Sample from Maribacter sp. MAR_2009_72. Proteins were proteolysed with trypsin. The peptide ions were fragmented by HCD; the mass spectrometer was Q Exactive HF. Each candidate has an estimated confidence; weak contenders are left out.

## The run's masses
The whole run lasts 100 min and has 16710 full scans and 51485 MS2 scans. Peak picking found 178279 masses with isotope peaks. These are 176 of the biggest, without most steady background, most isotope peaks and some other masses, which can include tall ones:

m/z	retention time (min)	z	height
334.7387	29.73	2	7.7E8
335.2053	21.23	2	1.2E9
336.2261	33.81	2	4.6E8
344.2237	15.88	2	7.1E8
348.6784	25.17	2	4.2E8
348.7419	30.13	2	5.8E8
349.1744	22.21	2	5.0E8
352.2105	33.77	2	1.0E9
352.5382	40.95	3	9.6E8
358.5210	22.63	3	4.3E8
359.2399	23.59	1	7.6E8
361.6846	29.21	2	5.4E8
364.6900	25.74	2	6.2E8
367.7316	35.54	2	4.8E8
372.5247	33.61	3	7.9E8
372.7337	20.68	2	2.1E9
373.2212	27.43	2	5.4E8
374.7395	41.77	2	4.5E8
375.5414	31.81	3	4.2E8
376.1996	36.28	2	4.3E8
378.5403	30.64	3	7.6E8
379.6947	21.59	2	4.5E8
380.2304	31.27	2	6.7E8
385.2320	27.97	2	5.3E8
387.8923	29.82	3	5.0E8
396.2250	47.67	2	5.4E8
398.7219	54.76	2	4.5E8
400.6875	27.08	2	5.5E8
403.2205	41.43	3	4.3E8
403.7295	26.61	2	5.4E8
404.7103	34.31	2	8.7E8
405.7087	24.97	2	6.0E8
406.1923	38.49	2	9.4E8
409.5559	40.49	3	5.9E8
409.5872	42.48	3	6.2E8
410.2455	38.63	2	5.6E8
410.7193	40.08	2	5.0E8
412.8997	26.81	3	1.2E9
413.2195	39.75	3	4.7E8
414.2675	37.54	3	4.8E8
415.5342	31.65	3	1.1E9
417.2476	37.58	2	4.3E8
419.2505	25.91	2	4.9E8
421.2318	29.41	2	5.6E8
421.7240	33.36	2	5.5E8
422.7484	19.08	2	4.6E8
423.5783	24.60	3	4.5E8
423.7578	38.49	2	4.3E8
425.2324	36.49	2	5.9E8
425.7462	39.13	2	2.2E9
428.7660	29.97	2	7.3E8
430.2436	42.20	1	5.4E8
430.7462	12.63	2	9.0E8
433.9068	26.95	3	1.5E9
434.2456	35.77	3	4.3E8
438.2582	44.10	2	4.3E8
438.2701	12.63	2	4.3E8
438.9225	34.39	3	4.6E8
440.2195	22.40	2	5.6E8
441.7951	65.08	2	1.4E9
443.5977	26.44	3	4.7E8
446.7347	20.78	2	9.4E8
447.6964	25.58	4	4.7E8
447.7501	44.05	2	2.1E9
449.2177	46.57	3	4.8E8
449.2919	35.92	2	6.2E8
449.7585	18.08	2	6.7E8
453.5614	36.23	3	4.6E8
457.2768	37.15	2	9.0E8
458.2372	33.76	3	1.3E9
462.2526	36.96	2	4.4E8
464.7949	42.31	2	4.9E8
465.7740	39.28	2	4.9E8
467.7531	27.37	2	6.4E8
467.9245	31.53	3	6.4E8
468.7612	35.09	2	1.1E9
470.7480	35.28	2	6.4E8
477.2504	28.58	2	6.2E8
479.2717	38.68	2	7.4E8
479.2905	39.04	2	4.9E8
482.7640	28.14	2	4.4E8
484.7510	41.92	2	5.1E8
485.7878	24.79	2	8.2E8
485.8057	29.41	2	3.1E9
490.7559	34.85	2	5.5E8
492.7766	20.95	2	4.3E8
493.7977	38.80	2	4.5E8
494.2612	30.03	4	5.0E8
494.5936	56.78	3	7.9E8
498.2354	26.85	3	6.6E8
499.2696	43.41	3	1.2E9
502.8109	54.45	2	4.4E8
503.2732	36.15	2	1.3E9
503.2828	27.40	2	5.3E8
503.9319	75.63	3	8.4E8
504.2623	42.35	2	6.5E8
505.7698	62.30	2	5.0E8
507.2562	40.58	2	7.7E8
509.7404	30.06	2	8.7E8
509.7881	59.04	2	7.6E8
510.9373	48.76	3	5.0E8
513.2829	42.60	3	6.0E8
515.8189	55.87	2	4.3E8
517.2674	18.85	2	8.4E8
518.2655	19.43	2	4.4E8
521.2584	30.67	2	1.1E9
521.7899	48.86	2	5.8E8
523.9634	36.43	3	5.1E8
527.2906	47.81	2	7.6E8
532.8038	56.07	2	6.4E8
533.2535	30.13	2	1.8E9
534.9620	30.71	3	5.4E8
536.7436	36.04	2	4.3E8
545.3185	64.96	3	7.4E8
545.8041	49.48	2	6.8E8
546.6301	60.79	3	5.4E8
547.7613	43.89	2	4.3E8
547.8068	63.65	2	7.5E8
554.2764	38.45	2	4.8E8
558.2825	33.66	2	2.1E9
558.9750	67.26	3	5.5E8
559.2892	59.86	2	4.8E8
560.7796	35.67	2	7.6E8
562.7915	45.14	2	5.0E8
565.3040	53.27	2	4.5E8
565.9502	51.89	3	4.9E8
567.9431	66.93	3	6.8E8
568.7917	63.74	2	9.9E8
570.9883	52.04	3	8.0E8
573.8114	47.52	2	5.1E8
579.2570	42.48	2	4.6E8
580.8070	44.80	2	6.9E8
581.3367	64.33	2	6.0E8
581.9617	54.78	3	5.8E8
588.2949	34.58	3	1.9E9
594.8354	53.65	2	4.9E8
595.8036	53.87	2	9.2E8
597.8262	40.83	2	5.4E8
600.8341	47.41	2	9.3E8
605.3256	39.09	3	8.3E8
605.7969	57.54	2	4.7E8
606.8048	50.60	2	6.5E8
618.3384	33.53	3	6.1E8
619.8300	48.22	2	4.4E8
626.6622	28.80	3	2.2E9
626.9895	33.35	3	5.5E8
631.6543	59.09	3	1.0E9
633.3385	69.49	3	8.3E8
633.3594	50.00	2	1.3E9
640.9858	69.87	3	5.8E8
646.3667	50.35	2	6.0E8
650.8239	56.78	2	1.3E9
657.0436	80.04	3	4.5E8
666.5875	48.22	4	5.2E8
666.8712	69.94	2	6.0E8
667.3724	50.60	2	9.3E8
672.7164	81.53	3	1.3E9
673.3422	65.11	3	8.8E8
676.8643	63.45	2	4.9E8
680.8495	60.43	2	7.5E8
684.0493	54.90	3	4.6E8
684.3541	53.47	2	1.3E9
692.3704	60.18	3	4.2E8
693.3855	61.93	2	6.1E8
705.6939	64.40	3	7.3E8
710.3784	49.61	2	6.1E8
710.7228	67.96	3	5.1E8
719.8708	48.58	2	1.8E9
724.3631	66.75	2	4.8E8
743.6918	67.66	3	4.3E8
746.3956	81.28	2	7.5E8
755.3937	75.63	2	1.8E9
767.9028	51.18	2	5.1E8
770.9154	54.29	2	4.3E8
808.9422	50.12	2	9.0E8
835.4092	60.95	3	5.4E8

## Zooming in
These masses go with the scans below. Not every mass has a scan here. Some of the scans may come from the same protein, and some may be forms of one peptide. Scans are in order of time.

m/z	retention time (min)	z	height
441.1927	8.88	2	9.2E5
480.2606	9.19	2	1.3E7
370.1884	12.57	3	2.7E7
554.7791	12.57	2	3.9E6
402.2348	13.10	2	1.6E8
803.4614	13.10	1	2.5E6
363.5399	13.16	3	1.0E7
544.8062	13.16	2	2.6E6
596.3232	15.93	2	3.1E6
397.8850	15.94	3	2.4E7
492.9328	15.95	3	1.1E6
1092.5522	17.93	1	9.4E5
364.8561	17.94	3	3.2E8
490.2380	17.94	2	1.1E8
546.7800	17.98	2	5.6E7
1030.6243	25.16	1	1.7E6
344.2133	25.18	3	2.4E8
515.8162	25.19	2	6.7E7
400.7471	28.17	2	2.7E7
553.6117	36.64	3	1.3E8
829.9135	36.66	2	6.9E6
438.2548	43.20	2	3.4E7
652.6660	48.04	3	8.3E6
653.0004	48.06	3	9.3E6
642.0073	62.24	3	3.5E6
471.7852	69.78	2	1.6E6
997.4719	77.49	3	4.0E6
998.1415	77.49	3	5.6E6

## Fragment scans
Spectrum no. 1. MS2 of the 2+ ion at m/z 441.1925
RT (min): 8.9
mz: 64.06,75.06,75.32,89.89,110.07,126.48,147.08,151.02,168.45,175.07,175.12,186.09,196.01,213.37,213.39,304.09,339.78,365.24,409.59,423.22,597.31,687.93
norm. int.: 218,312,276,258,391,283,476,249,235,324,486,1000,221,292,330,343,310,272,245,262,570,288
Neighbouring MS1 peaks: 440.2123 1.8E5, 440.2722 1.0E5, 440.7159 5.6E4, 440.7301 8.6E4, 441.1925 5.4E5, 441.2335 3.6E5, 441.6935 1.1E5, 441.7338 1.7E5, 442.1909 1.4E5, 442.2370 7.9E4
Ion assignments: a2+ (147.08), b2+ (175.07), y1+ (175.12)
Proposed peptides:
1. SSGENTMR (long shot)

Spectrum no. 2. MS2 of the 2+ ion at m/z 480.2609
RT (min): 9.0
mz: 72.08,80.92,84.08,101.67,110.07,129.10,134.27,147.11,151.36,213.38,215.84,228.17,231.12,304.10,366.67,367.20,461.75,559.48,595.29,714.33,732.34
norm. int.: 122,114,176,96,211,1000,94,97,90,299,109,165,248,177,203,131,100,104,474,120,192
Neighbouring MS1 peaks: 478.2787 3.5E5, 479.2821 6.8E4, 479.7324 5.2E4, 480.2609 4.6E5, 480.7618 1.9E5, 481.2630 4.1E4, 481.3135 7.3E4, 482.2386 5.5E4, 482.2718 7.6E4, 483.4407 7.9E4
Ion assignments: imm. V (72.08), imm. K-NH3 (84.08), imm. H (110.07), y1-H2O+ (129.10), y1+ (147.11), b2+ (228.17), y6++ (366.67), y3+ (367.20), y5+ (595.29), y6+ (732.34)
Proposed peptides:
1. VKHPMYGK (likely)

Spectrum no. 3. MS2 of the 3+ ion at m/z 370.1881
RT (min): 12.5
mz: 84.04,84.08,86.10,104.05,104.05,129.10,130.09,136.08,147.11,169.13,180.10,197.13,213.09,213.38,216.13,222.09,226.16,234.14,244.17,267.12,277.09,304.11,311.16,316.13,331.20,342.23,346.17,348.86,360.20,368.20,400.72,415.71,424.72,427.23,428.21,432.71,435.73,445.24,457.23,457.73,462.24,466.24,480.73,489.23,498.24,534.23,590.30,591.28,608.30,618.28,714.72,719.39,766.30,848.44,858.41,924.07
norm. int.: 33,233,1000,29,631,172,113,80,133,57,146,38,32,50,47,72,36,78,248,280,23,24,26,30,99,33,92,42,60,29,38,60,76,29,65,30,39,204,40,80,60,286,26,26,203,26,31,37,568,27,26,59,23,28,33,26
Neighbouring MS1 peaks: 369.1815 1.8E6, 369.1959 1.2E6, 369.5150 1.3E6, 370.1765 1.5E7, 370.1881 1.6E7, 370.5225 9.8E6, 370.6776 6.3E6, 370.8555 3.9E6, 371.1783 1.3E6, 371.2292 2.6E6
Ion assignments: imm. E-H2O (84.04), imm. K-NH3 (84.08), imm. L/I (86.10), imm. M (104.05), y1-H2O+ (129.10), y1-NH3+ (130.09), y1+ (147.11), b2-CH4SO+ (197.13), y2-H2O+ (216.13), y2+ (234.14), internal M[Oxidation]E (277.09), p-CH4SO+++ (348.86), y6++ (360.20), y7-H2O++ (415.71), y7++ (424.72), y4+ (462.24), y8-CH4SO++ (466.24), y8-H2O++ (489.23), y8++ (498.24), y6+ (719.39), y7+ (848.44)
Proposed peptides:
1. IM[Oxidation]ETRPMSK (near certain)

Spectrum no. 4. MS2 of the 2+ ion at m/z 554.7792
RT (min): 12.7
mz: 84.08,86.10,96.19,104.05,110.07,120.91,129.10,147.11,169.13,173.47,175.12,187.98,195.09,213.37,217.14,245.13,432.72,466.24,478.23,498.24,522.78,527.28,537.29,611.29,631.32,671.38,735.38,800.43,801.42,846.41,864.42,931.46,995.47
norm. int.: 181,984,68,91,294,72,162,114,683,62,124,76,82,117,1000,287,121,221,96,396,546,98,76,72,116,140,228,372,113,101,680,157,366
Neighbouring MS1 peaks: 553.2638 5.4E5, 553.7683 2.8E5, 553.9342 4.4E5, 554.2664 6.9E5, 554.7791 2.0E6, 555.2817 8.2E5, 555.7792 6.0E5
Ion assignments: imm. K-NH3 (84.08), imm. L/I (86.10), imm. M (104.05), y1-H2O+ (129.10), y1+ (147.11), a2+ (217.14), b2+ (245.13), y7++ (432.72), y8-CH4SO++ (466.24), y4+ (478.23), y8++ (498.24), p-CH4SO++ (522.78), b5+ (631.32), y6+ (735.38), y7-CH4SO+ (800.43), y7-H2O+ (846.41), y7+ (864.42), y8-CH4SO+ (931.46), y8+ (995.47)
Proposed peptides:
1. IMETRPM[Oxidation]SK (near certain)

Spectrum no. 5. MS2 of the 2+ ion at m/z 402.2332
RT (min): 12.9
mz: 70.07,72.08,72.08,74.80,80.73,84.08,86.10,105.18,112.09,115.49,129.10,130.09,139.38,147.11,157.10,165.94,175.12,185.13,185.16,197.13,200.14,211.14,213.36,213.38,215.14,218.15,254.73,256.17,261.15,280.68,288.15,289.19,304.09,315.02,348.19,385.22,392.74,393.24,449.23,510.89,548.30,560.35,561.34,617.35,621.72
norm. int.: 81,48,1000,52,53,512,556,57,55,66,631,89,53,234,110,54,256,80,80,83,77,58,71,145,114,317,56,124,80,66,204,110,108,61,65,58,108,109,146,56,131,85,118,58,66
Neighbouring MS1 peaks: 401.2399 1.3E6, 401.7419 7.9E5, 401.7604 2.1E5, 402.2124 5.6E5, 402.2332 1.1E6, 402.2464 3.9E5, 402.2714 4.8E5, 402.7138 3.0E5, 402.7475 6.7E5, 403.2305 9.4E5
Ion assignments: imm. V (72.08), imm. K-NH3 (84.08), a2+ (129.10), y1-NH3+ (130.09), y1+ (147.11), b2+ (157.10), b3+ (256.17), y2+ (261.15), internal VTS (288.15), y3+ (348.19), y4+ (449.23), y5+ (548.30)
Proposed peptides:
1. VGVVTSNK (near certain)

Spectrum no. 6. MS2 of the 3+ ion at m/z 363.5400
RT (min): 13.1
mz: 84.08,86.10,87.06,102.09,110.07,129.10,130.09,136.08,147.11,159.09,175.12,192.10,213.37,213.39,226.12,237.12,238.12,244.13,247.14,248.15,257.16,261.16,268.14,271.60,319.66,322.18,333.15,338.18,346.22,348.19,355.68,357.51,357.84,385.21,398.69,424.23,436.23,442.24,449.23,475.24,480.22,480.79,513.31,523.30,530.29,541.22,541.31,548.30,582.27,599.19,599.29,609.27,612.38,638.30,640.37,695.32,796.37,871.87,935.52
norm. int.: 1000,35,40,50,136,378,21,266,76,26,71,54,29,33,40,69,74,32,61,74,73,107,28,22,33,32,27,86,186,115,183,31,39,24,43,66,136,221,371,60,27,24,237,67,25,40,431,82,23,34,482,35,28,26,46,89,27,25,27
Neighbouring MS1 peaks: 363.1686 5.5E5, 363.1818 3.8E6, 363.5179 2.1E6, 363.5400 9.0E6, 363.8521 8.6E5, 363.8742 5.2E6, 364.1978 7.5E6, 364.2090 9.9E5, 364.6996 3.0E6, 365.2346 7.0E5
Against scan 5, the neutral mass is about 285.15 Da heavier. The peaks in common include scan 5's y1+, y2+, y3+, y4+ and y5+. Shifted by that mass: scan 5's b2+ to 442.24 (b4+ here), b3+ to 541.31 (b5+ here).
Ion assignments: imm. K-NH3 (84.08), imm. N (87.06), y1-H2O+ (129.10), y1-NH3+ (130.09), y1+ (147.11), y2-NH3+ (244.13), y2+ (261.16), b2-H2O+ (268.14), y3+ (348.19), b3+ (385.21), b4-H2O+ (424.23), b4+ (442.24), y4+ (449.23), a5+ (513.31), b5-H2O+ (523.30), y5-H2O+ (530.29), b5+ (541.31), y5+ (548.30), a6+ (612.38), b6+ (640.37)
Proposed peptides:
1. ERVGVVTSNK (near certain)
Apparently also in the isolation window: KYTGYHYR (3+), giving y1+ (175.12), y2+ (338.18), y3+ (475.24), y4+ (638.30), y5+ (695.32), y6+ (796.37)

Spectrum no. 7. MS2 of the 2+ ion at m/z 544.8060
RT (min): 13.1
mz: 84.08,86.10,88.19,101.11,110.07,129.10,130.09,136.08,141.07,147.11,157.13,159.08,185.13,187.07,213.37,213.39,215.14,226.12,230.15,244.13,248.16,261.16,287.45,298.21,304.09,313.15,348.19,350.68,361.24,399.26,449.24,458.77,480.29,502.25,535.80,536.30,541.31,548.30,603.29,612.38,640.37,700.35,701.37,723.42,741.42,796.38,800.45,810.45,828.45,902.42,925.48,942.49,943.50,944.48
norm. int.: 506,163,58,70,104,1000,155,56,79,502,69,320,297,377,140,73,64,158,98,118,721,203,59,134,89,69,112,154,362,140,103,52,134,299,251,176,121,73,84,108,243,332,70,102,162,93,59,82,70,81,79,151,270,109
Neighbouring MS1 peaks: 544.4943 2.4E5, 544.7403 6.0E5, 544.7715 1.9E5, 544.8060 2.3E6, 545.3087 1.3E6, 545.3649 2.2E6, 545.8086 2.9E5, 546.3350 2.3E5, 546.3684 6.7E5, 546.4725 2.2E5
The same neutral mass as scan 6, at another charge and at about the same time. Shared peaks include that scan's b5+, b6+, y1+, y2+, y3+, y4+ and y5+.
Ion assignments: imm. K-NH3 (84.08), imm. K (101.11), y1-H2O+ (129.10), y1-NH3+ (130.09), y1+ (147.11), y2-NH3+ (244.13), y2+ (261.16), y3+ (348.19), y4+ (449.24), y9++ (480.29), p-H2O++ (535.80), p-NH3++ (536.30), b5+ (541.31), y5+ (548.30), a6+ (612.38), b6+ (640.37), b7-H2O+ (723.42), b7+ (741.42), b8-H2O+ (810.45), b8+ (828.45), b9-NH3+ (925.48), b9+ (942.49)
Proposed peptides:
1. ERVGVVTSNK (near certain)

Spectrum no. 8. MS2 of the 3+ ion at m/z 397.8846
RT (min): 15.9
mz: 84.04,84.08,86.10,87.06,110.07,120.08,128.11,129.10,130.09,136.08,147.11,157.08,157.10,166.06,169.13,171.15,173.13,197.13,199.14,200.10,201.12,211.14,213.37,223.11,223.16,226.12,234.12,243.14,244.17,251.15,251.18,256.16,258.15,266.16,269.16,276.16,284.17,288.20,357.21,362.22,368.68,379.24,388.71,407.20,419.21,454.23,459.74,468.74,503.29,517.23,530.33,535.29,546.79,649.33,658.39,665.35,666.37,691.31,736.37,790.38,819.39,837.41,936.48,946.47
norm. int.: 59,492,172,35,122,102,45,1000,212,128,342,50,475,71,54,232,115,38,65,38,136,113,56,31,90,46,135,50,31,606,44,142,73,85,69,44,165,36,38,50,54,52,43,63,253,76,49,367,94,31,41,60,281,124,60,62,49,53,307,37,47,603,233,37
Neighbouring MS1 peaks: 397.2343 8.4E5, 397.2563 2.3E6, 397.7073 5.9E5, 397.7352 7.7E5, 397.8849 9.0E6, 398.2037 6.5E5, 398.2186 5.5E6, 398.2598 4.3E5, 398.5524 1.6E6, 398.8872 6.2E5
Against scan 5, the neutral mass is about 388.18 Da heavier. Recurring here: scan 5's b2+, b3+ and y1+. Moved by the same mass: that scan's y2+ to 649.33 (y5+ here), y3+ to 736.37 (y6+ here), y4+ to 837.41 (y7+ here), y5+ to 936.48 (y8+ here).
Ion assignments: imm. E-H2O (84.04), imm. K-NH3 (84.08), imm. N (87.06), a2+ (129.10), y1-NH3+ (130.09), y1+ (147.11), b2+ (157.10), internal VV-CO (171.15), internal VT-CO (173.13), internal VV (199.14), internal VT (201.12), internal NK (243.14), b3+ (256.16), y2-H2O+ (258.15), y2+ (276.16), internal GVVT (357.21), y6++ (368.68), y3+ (407.20), y7++ (419.21), y8-H2O++ (459.74), y8++ (468.74), y4+ (535.29), y10++ (546.79), y5+ (649.33), y6+ (736.37), y7-H2O+ (819.39), y7+ (837.41), y8+ (936.48)
Proposed peptides:
1. VGVVTSNKMEK (near certain)

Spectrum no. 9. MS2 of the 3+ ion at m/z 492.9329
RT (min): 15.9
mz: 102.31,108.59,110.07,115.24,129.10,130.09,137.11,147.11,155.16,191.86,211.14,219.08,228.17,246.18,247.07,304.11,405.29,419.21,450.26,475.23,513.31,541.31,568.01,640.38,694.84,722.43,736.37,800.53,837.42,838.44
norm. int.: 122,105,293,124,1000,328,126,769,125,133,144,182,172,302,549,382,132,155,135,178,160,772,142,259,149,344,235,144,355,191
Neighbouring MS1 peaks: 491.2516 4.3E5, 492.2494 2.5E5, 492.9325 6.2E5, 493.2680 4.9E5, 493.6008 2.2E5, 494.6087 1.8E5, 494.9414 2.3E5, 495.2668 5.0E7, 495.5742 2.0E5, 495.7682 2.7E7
Relative to scan 8, this peptide measures about 285.14 Da heavier. The peaks in common include scan 8's y1+, y6+, y7+ and y7++. Shifted by that mass: that scan's b3+ to 541.31 (b5+ here).
Ion assignments: y1-H2O+ (129.10), y1-NH3+ (130.09), y1+ (147.11), y7++ (419.21), a5+ (513.31), b5+ (541.31), b6+ (640.38), y6+ (736.37), y7+ (837.42)
Proposed peptides:
1. ERVGVVTSNKMEK (very likely)

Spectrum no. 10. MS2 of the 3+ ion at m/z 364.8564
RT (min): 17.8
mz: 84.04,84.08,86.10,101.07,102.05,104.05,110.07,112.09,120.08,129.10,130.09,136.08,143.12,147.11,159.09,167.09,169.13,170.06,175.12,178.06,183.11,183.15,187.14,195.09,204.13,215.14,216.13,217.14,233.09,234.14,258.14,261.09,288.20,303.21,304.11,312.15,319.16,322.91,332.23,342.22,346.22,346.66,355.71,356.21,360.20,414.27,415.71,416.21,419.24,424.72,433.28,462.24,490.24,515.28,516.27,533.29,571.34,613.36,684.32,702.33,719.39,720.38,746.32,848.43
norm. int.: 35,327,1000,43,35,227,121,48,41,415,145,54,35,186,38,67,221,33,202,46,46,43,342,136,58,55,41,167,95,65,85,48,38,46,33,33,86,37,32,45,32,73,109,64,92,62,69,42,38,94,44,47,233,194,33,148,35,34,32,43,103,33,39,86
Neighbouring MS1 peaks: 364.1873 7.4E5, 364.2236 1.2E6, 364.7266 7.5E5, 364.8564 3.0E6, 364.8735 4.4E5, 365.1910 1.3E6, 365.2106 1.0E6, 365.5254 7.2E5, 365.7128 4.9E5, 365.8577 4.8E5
Relative to scan 3, the neutral mass is about 16.00 Da lighter. Shared peaks include scan 3's y1+, y2+, y4+, y6+, y6++, y7+ and y7++. Moved by the same mass, divided by the ion's charge: scan 3's y8++ to 490.24.
Ion assignments: imm. E-H2O (84.04), imm. K-NH3 (84.08), imm. L/I (86.10), imm. E (102.05), imm. M (104.05), imm. R-NH3 (112.09), y1-H2O+ (129.10), y1-NH3+ (130.09), y1+ (147.11), y2-H2O+ (216.13), a2+ (217.14), y2+ (234.14), y6++ (360.20), y7-H2O++ (415.71), y7-NH3++ (416.21), y7++ (424.72), y4+ (462.24), y8++ (490.24), y6+ (719.39), y7+ (848.43)
Proposed peptides:
1. IMETRPMSK (near certain)

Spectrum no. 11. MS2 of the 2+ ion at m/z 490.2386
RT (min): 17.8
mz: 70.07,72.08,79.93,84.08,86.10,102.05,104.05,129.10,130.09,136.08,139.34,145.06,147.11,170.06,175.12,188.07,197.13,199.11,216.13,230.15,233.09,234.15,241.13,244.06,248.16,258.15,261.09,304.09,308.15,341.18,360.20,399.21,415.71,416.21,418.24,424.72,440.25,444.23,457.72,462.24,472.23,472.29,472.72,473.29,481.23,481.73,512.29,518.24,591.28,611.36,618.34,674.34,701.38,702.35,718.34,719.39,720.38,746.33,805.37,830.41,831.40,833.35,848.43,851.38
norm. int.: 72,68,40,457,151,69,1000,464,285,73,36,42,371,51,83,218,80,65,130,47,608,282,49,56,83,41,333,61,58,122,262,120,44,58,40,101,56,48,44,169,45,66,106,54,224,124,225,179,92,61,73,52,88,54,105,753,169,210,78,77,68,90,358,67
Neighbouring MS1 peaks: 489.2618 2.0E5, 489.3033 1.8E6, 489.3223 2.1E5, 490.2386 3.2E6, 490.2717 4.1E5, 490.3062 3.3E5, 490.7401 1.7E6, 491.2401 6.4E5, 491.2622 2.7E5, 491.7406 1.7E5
Relative to scan 10, this peptide measures about 113.08 Da lighter. The two peak together, so the shorter may have broken off the longer in the ion source. Recurring here: that scan's y1+, y2+, y4+, y6+, y6++, y7+ and y7++.
Ion assignments: imm. P (70.07), imm. K-NH3 (84.08), imm. E (102.05), imm. M (104.05), y1-H2O+ (129.10), y1-NH3+ (130.09), y1+ (147.11), y2-H2O+ (216.13), a2+ (233.09), y2+ (234.15), b2+ (261.09), b5++ (308.15), y6++ (360.20), y7-H2O++ (415.71), y7-NH3++ (416.21), y7++ (424.72), y4-H2O+ (444.23), y4+ (462.24), p-H2O++ (481.23), p-NH3++ (481.73), b4+ (518.24), y5+ (618.34), y6-H2O+ (701.38), a6+ (718.34), y6+ (719.39), b6+ (746.33), a7+ (805.37), y7-H2O+ (830.41), y7-NH3+ (831.40), b7+ (833.35), y7+ (848.43)
Proposed peptides:
1. METRPMSK (near certain)

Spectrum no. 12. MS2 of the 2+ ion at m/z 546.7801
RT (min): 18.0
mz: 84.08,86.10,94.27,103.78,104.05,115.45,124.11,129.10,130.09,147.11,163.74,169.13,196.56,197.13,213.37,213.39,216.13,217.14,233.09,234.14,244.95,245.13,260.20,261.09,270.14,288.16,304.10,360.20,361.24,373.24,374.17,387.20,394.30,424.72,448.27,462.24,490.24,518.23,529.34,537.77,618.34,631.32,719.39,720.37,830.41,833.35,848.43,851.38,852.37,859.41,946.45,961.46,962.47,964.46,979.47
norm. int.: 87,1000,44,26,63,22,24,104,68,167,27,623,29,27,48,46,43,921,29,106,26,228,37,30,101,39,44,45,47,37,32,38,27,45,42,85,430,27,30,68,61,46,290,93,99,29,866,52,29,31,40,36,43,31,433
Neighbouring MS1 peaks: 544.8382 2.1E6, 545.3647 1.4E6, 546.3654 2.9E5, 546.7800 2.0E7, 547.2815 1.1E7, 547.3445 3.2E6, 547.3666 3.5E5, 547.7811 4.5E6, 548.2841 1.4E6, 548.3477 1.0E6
The same neutral mass as scan 10, at another charge and at about the same time. The peaks in common include scan 10's y1+, y2+, y4+, y6+, y6++, y7+, y7++ and y8++.
Ion assignments: imm. K-NH3 (84.08), imm. L/I (86.10), imm. M (104.05), y1-H2O+ (129.10), y1-NH3+ (130.09), y1+ (147.11), y2-H2O+ (216.13), a2+ (217.14), internal ME-CO (233.09), y2+ (234.14), b2+ (245.13), internal ME (261.09), y6++ (360.20), b3+ (374.17), internal ETR (387.20), y7++ (424.72), y4+ (462.24), y8++ (490.24), p-H2O++ (537.77), y5+ (618.34), b5+ (631.32), y6+ (719.39), y7-H2O+ (830.41), y7+ (848.43), b7+ (859.41), b8+ (946.45), y8-H2O+ (961.46), y8-H2O+ isotope (962.47), y8+ (979.47)
Proposed peptides:
1. IMETRPMSK (near certain)

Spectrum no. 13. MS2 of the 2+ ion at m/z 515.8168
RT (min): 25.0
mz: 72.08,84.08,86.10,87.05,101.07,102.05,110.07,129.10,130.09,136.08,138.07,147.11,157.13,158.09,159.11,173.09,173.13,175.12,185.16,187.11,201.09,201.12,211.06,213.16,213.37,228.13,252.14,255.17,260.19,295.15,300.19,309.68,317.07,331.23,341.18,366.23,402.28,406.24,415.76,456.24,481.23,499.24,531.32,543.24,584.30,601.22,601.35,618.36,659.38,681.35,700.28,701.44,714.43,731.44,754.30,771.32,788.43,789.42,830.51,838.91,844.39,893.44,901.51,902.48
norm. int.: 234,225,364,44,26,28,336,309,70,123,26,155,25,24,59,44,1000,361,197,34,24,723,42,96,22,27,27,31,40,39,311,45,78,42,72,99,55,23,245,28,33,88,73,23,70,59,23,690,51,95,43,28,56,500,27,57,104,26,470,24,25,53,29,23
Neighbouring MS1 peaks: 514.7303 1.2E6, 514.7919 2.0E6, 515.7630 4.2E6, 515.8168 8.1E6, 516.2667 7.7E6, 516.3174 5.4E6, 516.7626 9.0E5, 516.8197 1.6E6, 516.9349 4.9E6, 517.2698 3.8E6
Ion assignments: imm. V (72.08), imm. K-NH3 (84.08), imm. L/I (86.10), imm. E (102.05), y1-NH3+ (158.09), a2+ (173.13), y1+ (175.12), internal IV-CO (185.16), b2+ (201.12), internal IV (213.16), b3+ (300.19), y5++ (309.68), y6++ (366.23), y3+ (402.28), y7++ (415.76), y4+ (531.32), y5+ (618.36), y6+ (731.44), y7+ (830.51)
Proposed peptides:
1. SIVISEVKR (near certain)

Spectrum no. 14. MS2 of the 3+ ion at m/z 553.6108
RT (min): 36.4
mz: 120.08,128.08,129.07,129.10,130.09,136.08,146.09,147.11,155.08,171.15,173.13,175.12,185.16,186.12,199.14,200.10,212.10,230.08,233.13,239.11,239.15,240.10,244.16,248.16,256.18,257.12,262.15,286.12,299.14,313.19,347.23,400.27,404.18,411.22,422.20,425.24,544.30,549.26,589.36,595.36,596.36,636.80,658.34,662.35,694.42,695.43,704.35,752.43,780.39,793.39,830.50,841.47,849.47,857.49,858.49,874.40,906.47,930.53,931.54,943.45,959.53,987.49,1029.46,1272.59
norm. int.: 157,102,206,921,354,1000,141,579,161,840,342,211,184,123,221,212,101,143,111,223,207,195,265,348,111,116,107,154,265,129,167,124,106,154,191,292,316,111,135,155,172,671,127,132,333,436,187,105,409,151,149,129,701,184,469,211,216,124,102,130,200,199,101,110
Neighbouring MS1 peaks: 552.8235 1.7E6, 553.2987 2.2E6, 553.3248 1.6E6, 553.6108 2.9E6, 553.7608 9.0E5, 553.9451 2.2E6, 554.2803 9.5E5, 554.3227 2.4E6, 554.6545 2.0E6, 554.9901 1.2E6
Ion assignments: y1-H2O+ (129.10), y1-NH3+ (130.09), imm. Y (136.08), y1+ (147.11), a2+ (171.15), b2+ (199.14), y2+ (244.16), internal PGM (286.12), y11++ (636.80), y5+ (658.34), y7+ (874.40), y8+ (987.49)
Proposed peptides:
1. VVSTPGMLTDHYNPK (near certain)

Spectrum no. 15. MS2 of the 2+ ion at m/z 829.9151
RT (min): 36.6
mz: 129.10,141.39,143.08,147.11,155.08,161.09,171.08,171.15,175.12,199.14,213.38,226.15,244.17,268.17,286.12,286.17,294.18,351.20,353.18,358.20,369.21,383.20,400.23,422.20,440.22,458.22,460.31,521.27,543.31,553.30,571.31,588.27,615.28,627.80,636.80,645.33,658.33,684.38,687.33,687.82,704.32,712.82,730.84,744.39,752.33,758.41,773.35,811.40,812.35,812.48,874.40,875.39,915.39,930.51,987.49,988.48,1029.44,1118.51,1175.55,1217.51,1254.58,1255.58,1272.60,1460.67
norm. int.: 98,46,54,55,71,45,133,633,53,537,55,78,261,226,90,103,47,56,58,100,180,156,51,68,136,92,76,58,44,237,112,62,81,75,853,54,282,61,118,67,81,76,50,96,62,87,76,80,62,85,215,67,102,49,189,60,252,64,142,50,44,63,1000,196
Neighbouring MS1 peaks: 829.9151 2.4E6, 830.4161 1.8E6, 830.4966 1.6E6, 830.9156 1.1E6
The same neutral mass as scan 14, in a different charge state and at about the same time. Shared peaks include scan 14's b2+, y1+, y2+, y5+, y7+, y8+ and y11++.
Ion assignments: y1-H2O+ (129.10), y1+ (147.11), internal PG (155.08), a2+ (171.15), b2+ (199.14), y2-H2O+ (226.15), y2+ (244.17), b3-H2O+ (268.17), internal PGM (286.12), b3+ (286.17), y3+ (358.20), b4-H2O+ (369.21), y4+ (521.27), y10++ (588.27), internal PGMLTD (615.28), y11-H2O++ (627.80), y11++ (636.80), y5+ (658.33), y12++ (687.33), y13++ (730.84), y6+ (773.35), y7+ (874.40), y8+ (987.49), y9+ (1118.51), y10+ (1175.55), y11-H2O+ (1254.58), y11-NH3+ (1255.58), y11+ (1272.60), y13+ (1460.67)
Proposed peptides:
1. VVSTPGMLTDHYNPK (near certain)

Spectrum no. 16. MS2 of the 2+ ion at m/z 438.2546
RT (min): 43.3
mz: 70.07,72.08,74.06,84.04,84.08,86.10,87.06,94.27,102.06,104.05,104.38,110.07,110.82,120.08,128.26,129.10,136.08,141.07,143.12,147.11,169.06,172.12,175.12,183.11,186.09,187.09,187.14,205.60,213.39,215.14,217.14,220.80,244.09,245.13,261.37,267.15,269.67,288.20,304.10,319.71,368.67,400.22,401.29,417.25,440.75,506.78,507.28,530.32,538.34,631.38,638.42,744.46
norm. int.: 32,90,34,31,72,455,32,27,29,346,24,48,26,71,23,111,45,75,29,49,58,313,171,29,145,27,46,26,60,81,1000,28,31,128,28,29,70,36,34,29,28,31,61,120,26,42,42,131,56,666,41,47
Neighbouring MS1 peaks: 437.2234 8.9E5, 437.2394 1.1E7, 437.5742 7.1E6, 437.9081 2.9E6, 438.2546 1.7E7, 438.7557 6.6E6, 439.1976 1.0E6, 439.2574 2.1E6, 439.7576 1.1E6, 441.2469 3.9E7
Ion assignments: imm. T (74.06), imm. E-H2O (84.04), imm. L/I (86.10), imm. E (102.06), imm. M (104.05), y1+ (175.12), internal IT-CO (187.14), internal IT (215.14), a2+ (217.14), b2+ (245.13), y3-NH3+ (400.22), y3+ (417.25), y5+ (631.38), y6+ (744.46)
Proposed peptides:
1. MITLIER (very likely)

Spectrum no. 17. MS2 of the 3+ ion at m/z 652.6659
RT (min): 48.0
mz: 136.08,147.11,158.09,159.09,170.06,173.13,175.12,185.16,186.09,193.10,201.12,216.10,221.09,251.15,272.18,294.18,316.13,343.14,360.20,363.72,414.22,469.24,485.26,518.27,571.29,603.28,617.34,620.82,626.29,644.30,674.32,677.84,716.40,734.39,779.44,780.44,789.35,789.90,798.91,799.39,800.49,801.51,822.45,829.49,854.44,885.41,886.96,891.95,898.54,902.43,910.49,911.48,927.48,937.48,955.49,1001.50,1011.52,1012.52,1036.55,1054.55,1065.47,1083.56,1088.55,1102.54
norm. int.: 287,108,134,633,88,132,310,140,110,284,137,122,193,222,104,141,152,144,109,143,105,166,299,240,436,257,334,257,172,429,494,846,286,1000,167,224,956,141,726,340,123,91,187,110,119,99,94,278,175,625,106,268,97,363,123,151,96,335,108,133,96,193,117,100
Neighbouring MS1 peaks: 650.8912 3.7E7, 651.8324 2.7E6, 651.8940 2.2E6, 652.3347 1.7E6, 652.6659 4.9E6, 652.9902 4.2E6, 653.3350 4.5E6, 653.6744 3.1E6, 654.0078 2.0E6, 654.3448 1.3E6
Ion assignments: imm. Y (136.08), y1-NH3+ (158.09), internal TV-CO (173.13), y1+ (175.12), internal AN (186.09), internal TV (201.12), b2+ (251.15), y3+ (360.20), b3+ (414.22), b8-H2O++ (469.24), y5+ (603.28), b5-H2O+ (626.29), b5+ (644.30), y6+ (674.32), y7+ (789.35), b7+ (854.44), y8-NH3+ (885.41), y8+ (902.43), b8-H2O+ (937.48), b8+ (955.49), y9+ (1001.50), b9-H2O+ (1036.55), b9+ (1054.55), y10+ (1102.54)
Proposed peptides:
1. LHYTQ[Deamidated]PLTVIDANENAR (near certain)

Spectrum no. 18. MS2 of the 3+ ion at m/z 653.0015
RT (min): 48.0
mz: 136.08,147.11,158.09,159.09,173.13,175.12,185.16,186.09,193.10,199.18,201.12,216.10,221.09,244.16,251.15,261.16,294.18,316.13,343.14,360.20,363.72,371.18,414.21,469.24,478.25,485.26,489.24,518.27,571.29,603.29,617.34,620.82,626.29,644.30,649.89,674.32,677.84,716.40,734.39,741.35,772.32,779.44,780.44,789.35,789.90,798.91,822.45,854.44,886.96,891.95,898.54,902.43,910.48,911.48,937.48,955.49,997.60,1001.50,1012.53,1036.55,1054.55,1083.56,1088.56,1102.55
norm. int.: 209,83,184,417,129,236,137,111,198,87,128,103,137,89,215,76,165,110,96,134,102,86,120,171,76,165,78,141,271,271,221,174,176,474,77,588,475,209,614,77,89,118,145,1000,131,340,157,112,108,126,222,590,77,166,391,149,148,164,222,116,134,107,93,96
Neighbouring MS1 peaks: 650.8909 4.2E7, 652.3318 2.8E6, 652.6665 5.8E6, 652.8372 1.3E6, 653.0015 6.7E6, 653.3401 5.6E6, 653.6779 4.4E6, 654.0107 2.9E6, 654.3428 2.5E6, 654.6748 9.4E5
Ion assignments: imm. Y (136.08), y1-NH3+ (158.09), internal TV-CO (173.13), y1+ (175.12), internal AN (186.09), internal TV (201.12), b2+ (251.15), y3+ (360.20), b6++ (371.18), b3+ (414.21), b8-H2O++ (469.24), b8++ (478.25), y4+ (489.24), y5+ (603.29), b5-H2O+ (626.29), b5+ (644.30), y6+ (674.32), b6+ (741.35), y7-NH3+ (772.32), y7+ (789.35), b14-H2O++ (789.90), b7+ (854.44), y8+ (902.43), b8-H2O+ (937.48), b8+ (955.49), y9+ (1001.50), b9-H2O+ (1036.55), b9+ (1054.55), y10+ (1102.55)
Proposed peptides:
1. LHYTQ[Deamidated]PLTVIDANENAR isolated at M+1 (very likely)

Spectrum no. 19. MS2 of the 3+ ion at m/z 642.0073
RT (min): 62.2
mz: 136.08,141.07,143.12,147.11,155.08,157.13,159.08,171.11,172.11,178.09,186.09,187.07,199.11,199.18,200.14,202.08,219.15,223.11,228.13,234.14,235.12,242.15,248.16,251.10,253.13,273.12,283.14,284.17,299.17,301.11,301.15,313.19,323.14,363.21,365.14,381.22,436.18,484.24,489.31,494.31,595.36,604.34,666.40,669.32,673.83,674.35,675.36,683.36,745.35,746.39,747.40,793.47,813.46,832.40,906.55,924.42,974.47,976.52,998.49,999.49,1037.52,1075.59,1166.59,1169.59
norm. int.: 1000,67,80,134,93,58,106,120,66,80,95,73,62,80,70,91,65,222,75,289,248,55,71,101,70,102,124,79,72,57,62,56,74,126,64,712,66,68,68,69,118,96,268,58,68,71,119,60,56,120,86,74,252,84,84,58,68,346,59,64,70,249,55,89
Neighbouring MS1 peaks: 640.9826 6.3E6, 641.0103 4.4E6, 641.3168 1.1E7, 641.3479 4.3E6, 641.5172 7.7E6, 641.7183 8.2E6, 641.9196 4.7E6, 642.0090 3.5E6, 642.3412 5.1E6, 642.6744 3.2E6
Ion assignments: imm. Y (136.08), y1+ (147.11), internal NA (186.09), internal LN-CO (200.14), internal SN (202.08), a2+ (223.11), internal LN (228.13), internal PH (235.12), b2+ (251.10), internal SNA (273.12), internal NSV-H2O (283.14), y2+ (284.17), internal NAL (299.17), internal NSV (301.15), y3-H2O+ (363.21), b3+ (365.14), y3+ (381.22), b4+ (436.18), y4+ (494.31), y5+ (595.36), y6+ (666.40), y7+ (813.46), y8+ (976.52), y9+ (1075.59)
Proposed peptides:
1. YSNALNSVVYFATLPHK (very likely)

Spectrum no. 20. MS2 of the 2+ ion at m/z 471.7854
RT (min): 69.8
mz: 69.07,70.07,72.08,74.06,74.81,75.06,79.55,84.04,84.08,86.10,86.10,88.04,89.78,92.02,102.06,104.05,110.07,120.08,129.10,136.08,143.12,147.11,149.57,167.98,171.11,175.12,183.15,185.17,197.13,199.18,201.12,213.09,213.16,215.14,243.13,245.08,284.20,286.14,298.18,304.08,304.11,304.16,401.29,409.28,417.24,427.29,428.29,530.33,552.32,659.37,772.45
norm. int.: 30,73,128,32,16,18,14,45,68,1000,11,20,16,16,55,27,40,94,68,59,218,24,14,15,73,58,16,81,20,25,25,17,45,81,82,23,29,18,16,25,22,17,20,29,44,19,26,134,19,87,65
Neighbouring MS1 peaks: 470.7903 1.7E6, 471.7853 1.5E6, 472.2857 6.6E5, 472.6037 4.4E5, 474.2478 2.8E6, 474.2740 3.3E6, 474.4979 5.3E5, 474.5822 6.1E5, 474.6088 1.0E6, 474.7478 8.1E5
Ion assignments: imm. V (72.08), imm. E-H2O (84.04), imm. L/I (86.10), imm. E (102.06), y1+ (175.12), internal LV-CO (185.17), internal LV (213.16), internal EL-CO (215.14), internal EL (243.13), b3+ (284.20), y2+ (304.16), y3+ (417.24), y4+ (530.33), y5+ (659.37)
Proposed peptides:
1. ALVELIER (toss-up)
2. AVLELIER (long shot)
The order of two neighbouring residues is in doubt.

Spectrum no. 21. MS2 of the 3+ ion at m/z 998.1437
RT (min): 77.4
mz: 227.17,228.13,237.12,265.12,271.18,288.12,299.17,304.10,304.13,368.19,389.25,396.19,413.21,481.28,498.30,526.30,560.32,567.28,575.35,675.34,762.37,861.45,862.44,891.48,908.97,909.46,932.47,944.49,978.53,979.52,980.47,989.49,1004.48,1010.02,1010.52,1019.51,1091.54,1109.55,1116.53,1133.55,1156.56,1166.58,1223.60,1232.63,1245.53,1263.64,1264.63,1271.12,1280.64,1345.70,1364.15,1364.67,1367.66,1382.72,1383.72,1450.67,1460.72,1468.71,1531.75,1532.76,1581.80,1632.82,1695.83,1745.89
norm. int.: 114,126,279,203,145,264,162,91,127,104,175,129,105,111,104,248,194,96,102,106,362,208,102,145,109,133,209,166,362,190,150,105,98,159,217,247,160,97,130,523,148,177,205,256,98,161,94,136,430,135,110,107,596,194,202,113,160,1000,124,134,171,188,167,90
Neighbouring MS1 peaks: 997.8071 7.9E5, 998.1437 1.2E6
Ion assignments: a2+ (237.12), b2+ (265.12), internal TGE (288.12), b3-H2O+ (304.13), y3+ (389.25), y5+ (560.32), y11++ (567.28), y6+ (675.34), y7+ (762.37), y8+ (861.45), y18++ (908.97), y9+ (932.47), y19++ (944.49), y20++ (1010.02), y20++ isotope (1010.52), y10+ (1019.51), y21++ (1091.54), y11-NH3+ (1116.53), y11+ (1133.55), y12+ (1232.63), b11+ (1245.53), y13+ (1345.70), y14+ (1460.72), y15+ (1531.75), y15+ isotope (1532.76), y16+ (1632.82), y17+ (1745.89)
Proposed peptides:
1. YTGETEQYMAALTADLVNSAVSDNGNKK isolated at M+2 (very likely)
2. YTGETEQ[Deamidated]YMAALTADLVNSAVSDNGNKK isolated at M+1 (long shot)
Either deamidation, or the instrument picked a heavier isotope.

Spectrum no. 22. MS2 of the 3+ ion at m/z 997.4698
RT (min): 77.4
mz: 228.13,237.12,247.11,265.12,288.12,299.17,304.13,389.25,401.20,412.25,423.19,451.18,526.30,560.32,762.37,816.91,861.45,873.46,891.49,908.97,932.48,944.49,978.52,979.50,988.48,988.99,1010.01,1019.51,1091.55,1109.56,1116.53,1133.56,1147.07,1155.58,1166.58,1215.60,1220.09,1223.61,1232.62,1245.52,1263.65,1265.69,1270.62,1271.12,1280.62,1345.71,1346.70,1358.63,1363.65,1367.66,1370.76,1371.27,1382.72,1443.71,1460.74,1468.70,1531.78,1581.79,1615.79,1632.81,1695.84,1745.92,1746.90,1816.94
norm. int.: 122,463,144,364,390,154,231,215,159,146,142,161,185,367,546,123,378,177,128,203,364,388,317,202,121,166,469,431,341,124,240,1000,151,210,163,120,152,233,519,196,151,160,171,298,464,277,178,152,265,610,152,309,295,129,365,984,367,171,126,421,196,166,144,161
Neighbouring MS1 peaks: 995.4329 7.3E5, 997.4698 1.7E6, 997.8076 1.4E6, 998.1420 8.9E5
Ion assignments: a2+ (237.12), b2-H2O+ (247.11), b2+ (265.12), internal TGE (288.12), b3-H2O+ (304.13), y3+ (389.25), internal LTAD (401.20), a4+ (423.19), b4+ (451.18), y5+ (560.32), y7+ (762.37), y16++ (816.91), y8+ (861.45), y17++ (873.46), y18++ (908.97), y9+ (932.48), y19++ (944.49), y20++ (1010.01), y10+ (1019.51), y21++ (1091.55), y11-NH3+ (1116.53), y11+ (1133.56), y22-NH3++ (1147.07), y22++ (1155.58), y12-NH3+ (1215.60), y23++ (1220.09), y12+ (1232.62), b11+ (1245.52), y24++ (1270.62), y24++ isotope (1271.12), y13+ (1345.71), y26++ (1363.65), y14-NH3+ (1443.71), y14+ (1460.74), y15+ (1531.78), y16-NH3+ (1615.79), y16+ (1632.81), y17+ (1745.92), y18+ (1816.94)
Proposed peptides:
1. YTGETEQYMAALTADLVNSAVSDNGNKK (near certain)
Apparently also in the isolation window: AAGVNITSGGGMSGSATSVTIR (2+), giving b4+ (299.17), b6+ (526.30), y9+ (891.49), y10+ (978.52), y11+ (1109.56), y12+ (1166.58), y13+ (1223.61), y14+ (1280.62), y15+ (1367.66), y16+ (1468.70), y17+ (1581.79), y18+ (1695.84)

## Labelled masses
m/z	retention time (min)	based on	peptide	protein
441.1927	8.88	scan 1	SSGENTMR (only a guess)	-
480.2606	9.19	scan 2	VKHPMYGK (uncertain)	rpsQ, if the peptide is right
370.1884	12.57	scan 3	IM[Oxidation]ETRPMSK	rpsQ
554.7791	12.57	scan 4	IMETRPM[Oxidation]SK	rpsQ
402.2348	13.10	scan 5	VGVVTSNK	rpsQ
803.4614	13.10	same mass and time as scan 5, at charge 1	VGVVTSNK	rpsQ
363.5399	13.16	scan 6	ERVGVVTSNK	rpsQ
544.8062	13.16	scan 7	ERVGVVTSNK	rpsQ
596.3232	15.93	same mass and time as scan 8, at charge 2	VGVVTSNKMEK	rpsQ
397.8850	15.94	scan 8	VGVVTSNKMEK	rpsQ
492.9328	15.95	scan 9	ERVGVVTSNKMEK	rpsQ
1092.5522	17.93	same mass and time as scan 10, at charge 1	IMETRPMSK	rpsQ
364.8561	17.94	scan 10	IMETRPMSK	rpsQ
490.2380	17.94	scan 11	METRPMSK	rpsQ
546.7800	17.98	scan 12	IMETRPMSK	rpsQ
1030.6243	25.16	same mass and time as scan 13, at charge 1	SIVISEVKR	rpsQ
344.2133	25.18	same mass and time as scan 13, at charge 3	SIVISEVKR	rpsQ
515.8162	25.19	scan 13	SIVISEVKR	rpsQ
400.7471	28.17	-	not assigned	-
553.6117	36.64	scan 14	VVSTPGMLTDHYNPK	-
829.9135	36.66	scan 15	VVSTPGMLTDHYNPK	-
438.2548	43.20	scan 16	MITLIER	-
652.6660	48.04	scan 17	LHYTQ[Deamidated]PLTVIDANENAR	-
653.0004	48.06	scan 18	LHYTQ[Deamidated]PLTVIDANENAR isolated at M+1	-
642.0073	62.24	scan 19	YSNALNSVVYFATLPHK	-
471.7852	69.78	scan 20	ALVELIER (only a guess)	a variant or close relative of rpsQ, if the peptide is right
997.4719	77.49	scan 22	YTGETEQYMAALTADLVNSAVSDNGNKK	-
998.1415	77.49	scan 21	YTGETEQYMAALTADLVNSAVSDNGNKK isolated at M+2	-

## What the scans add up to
- Scans 3, 4, 5, 6, 7, 8, 9, 10, 11, 12 and 13: 7 peptides of Small ribosomal subunit protein uS17 (rpsQ, A0A1H4NAS8, Maribacter dokdonensis). These scans cover residues 9-30 and 63-71 of its 85 residues. Scans 2 and 20 may belong here too.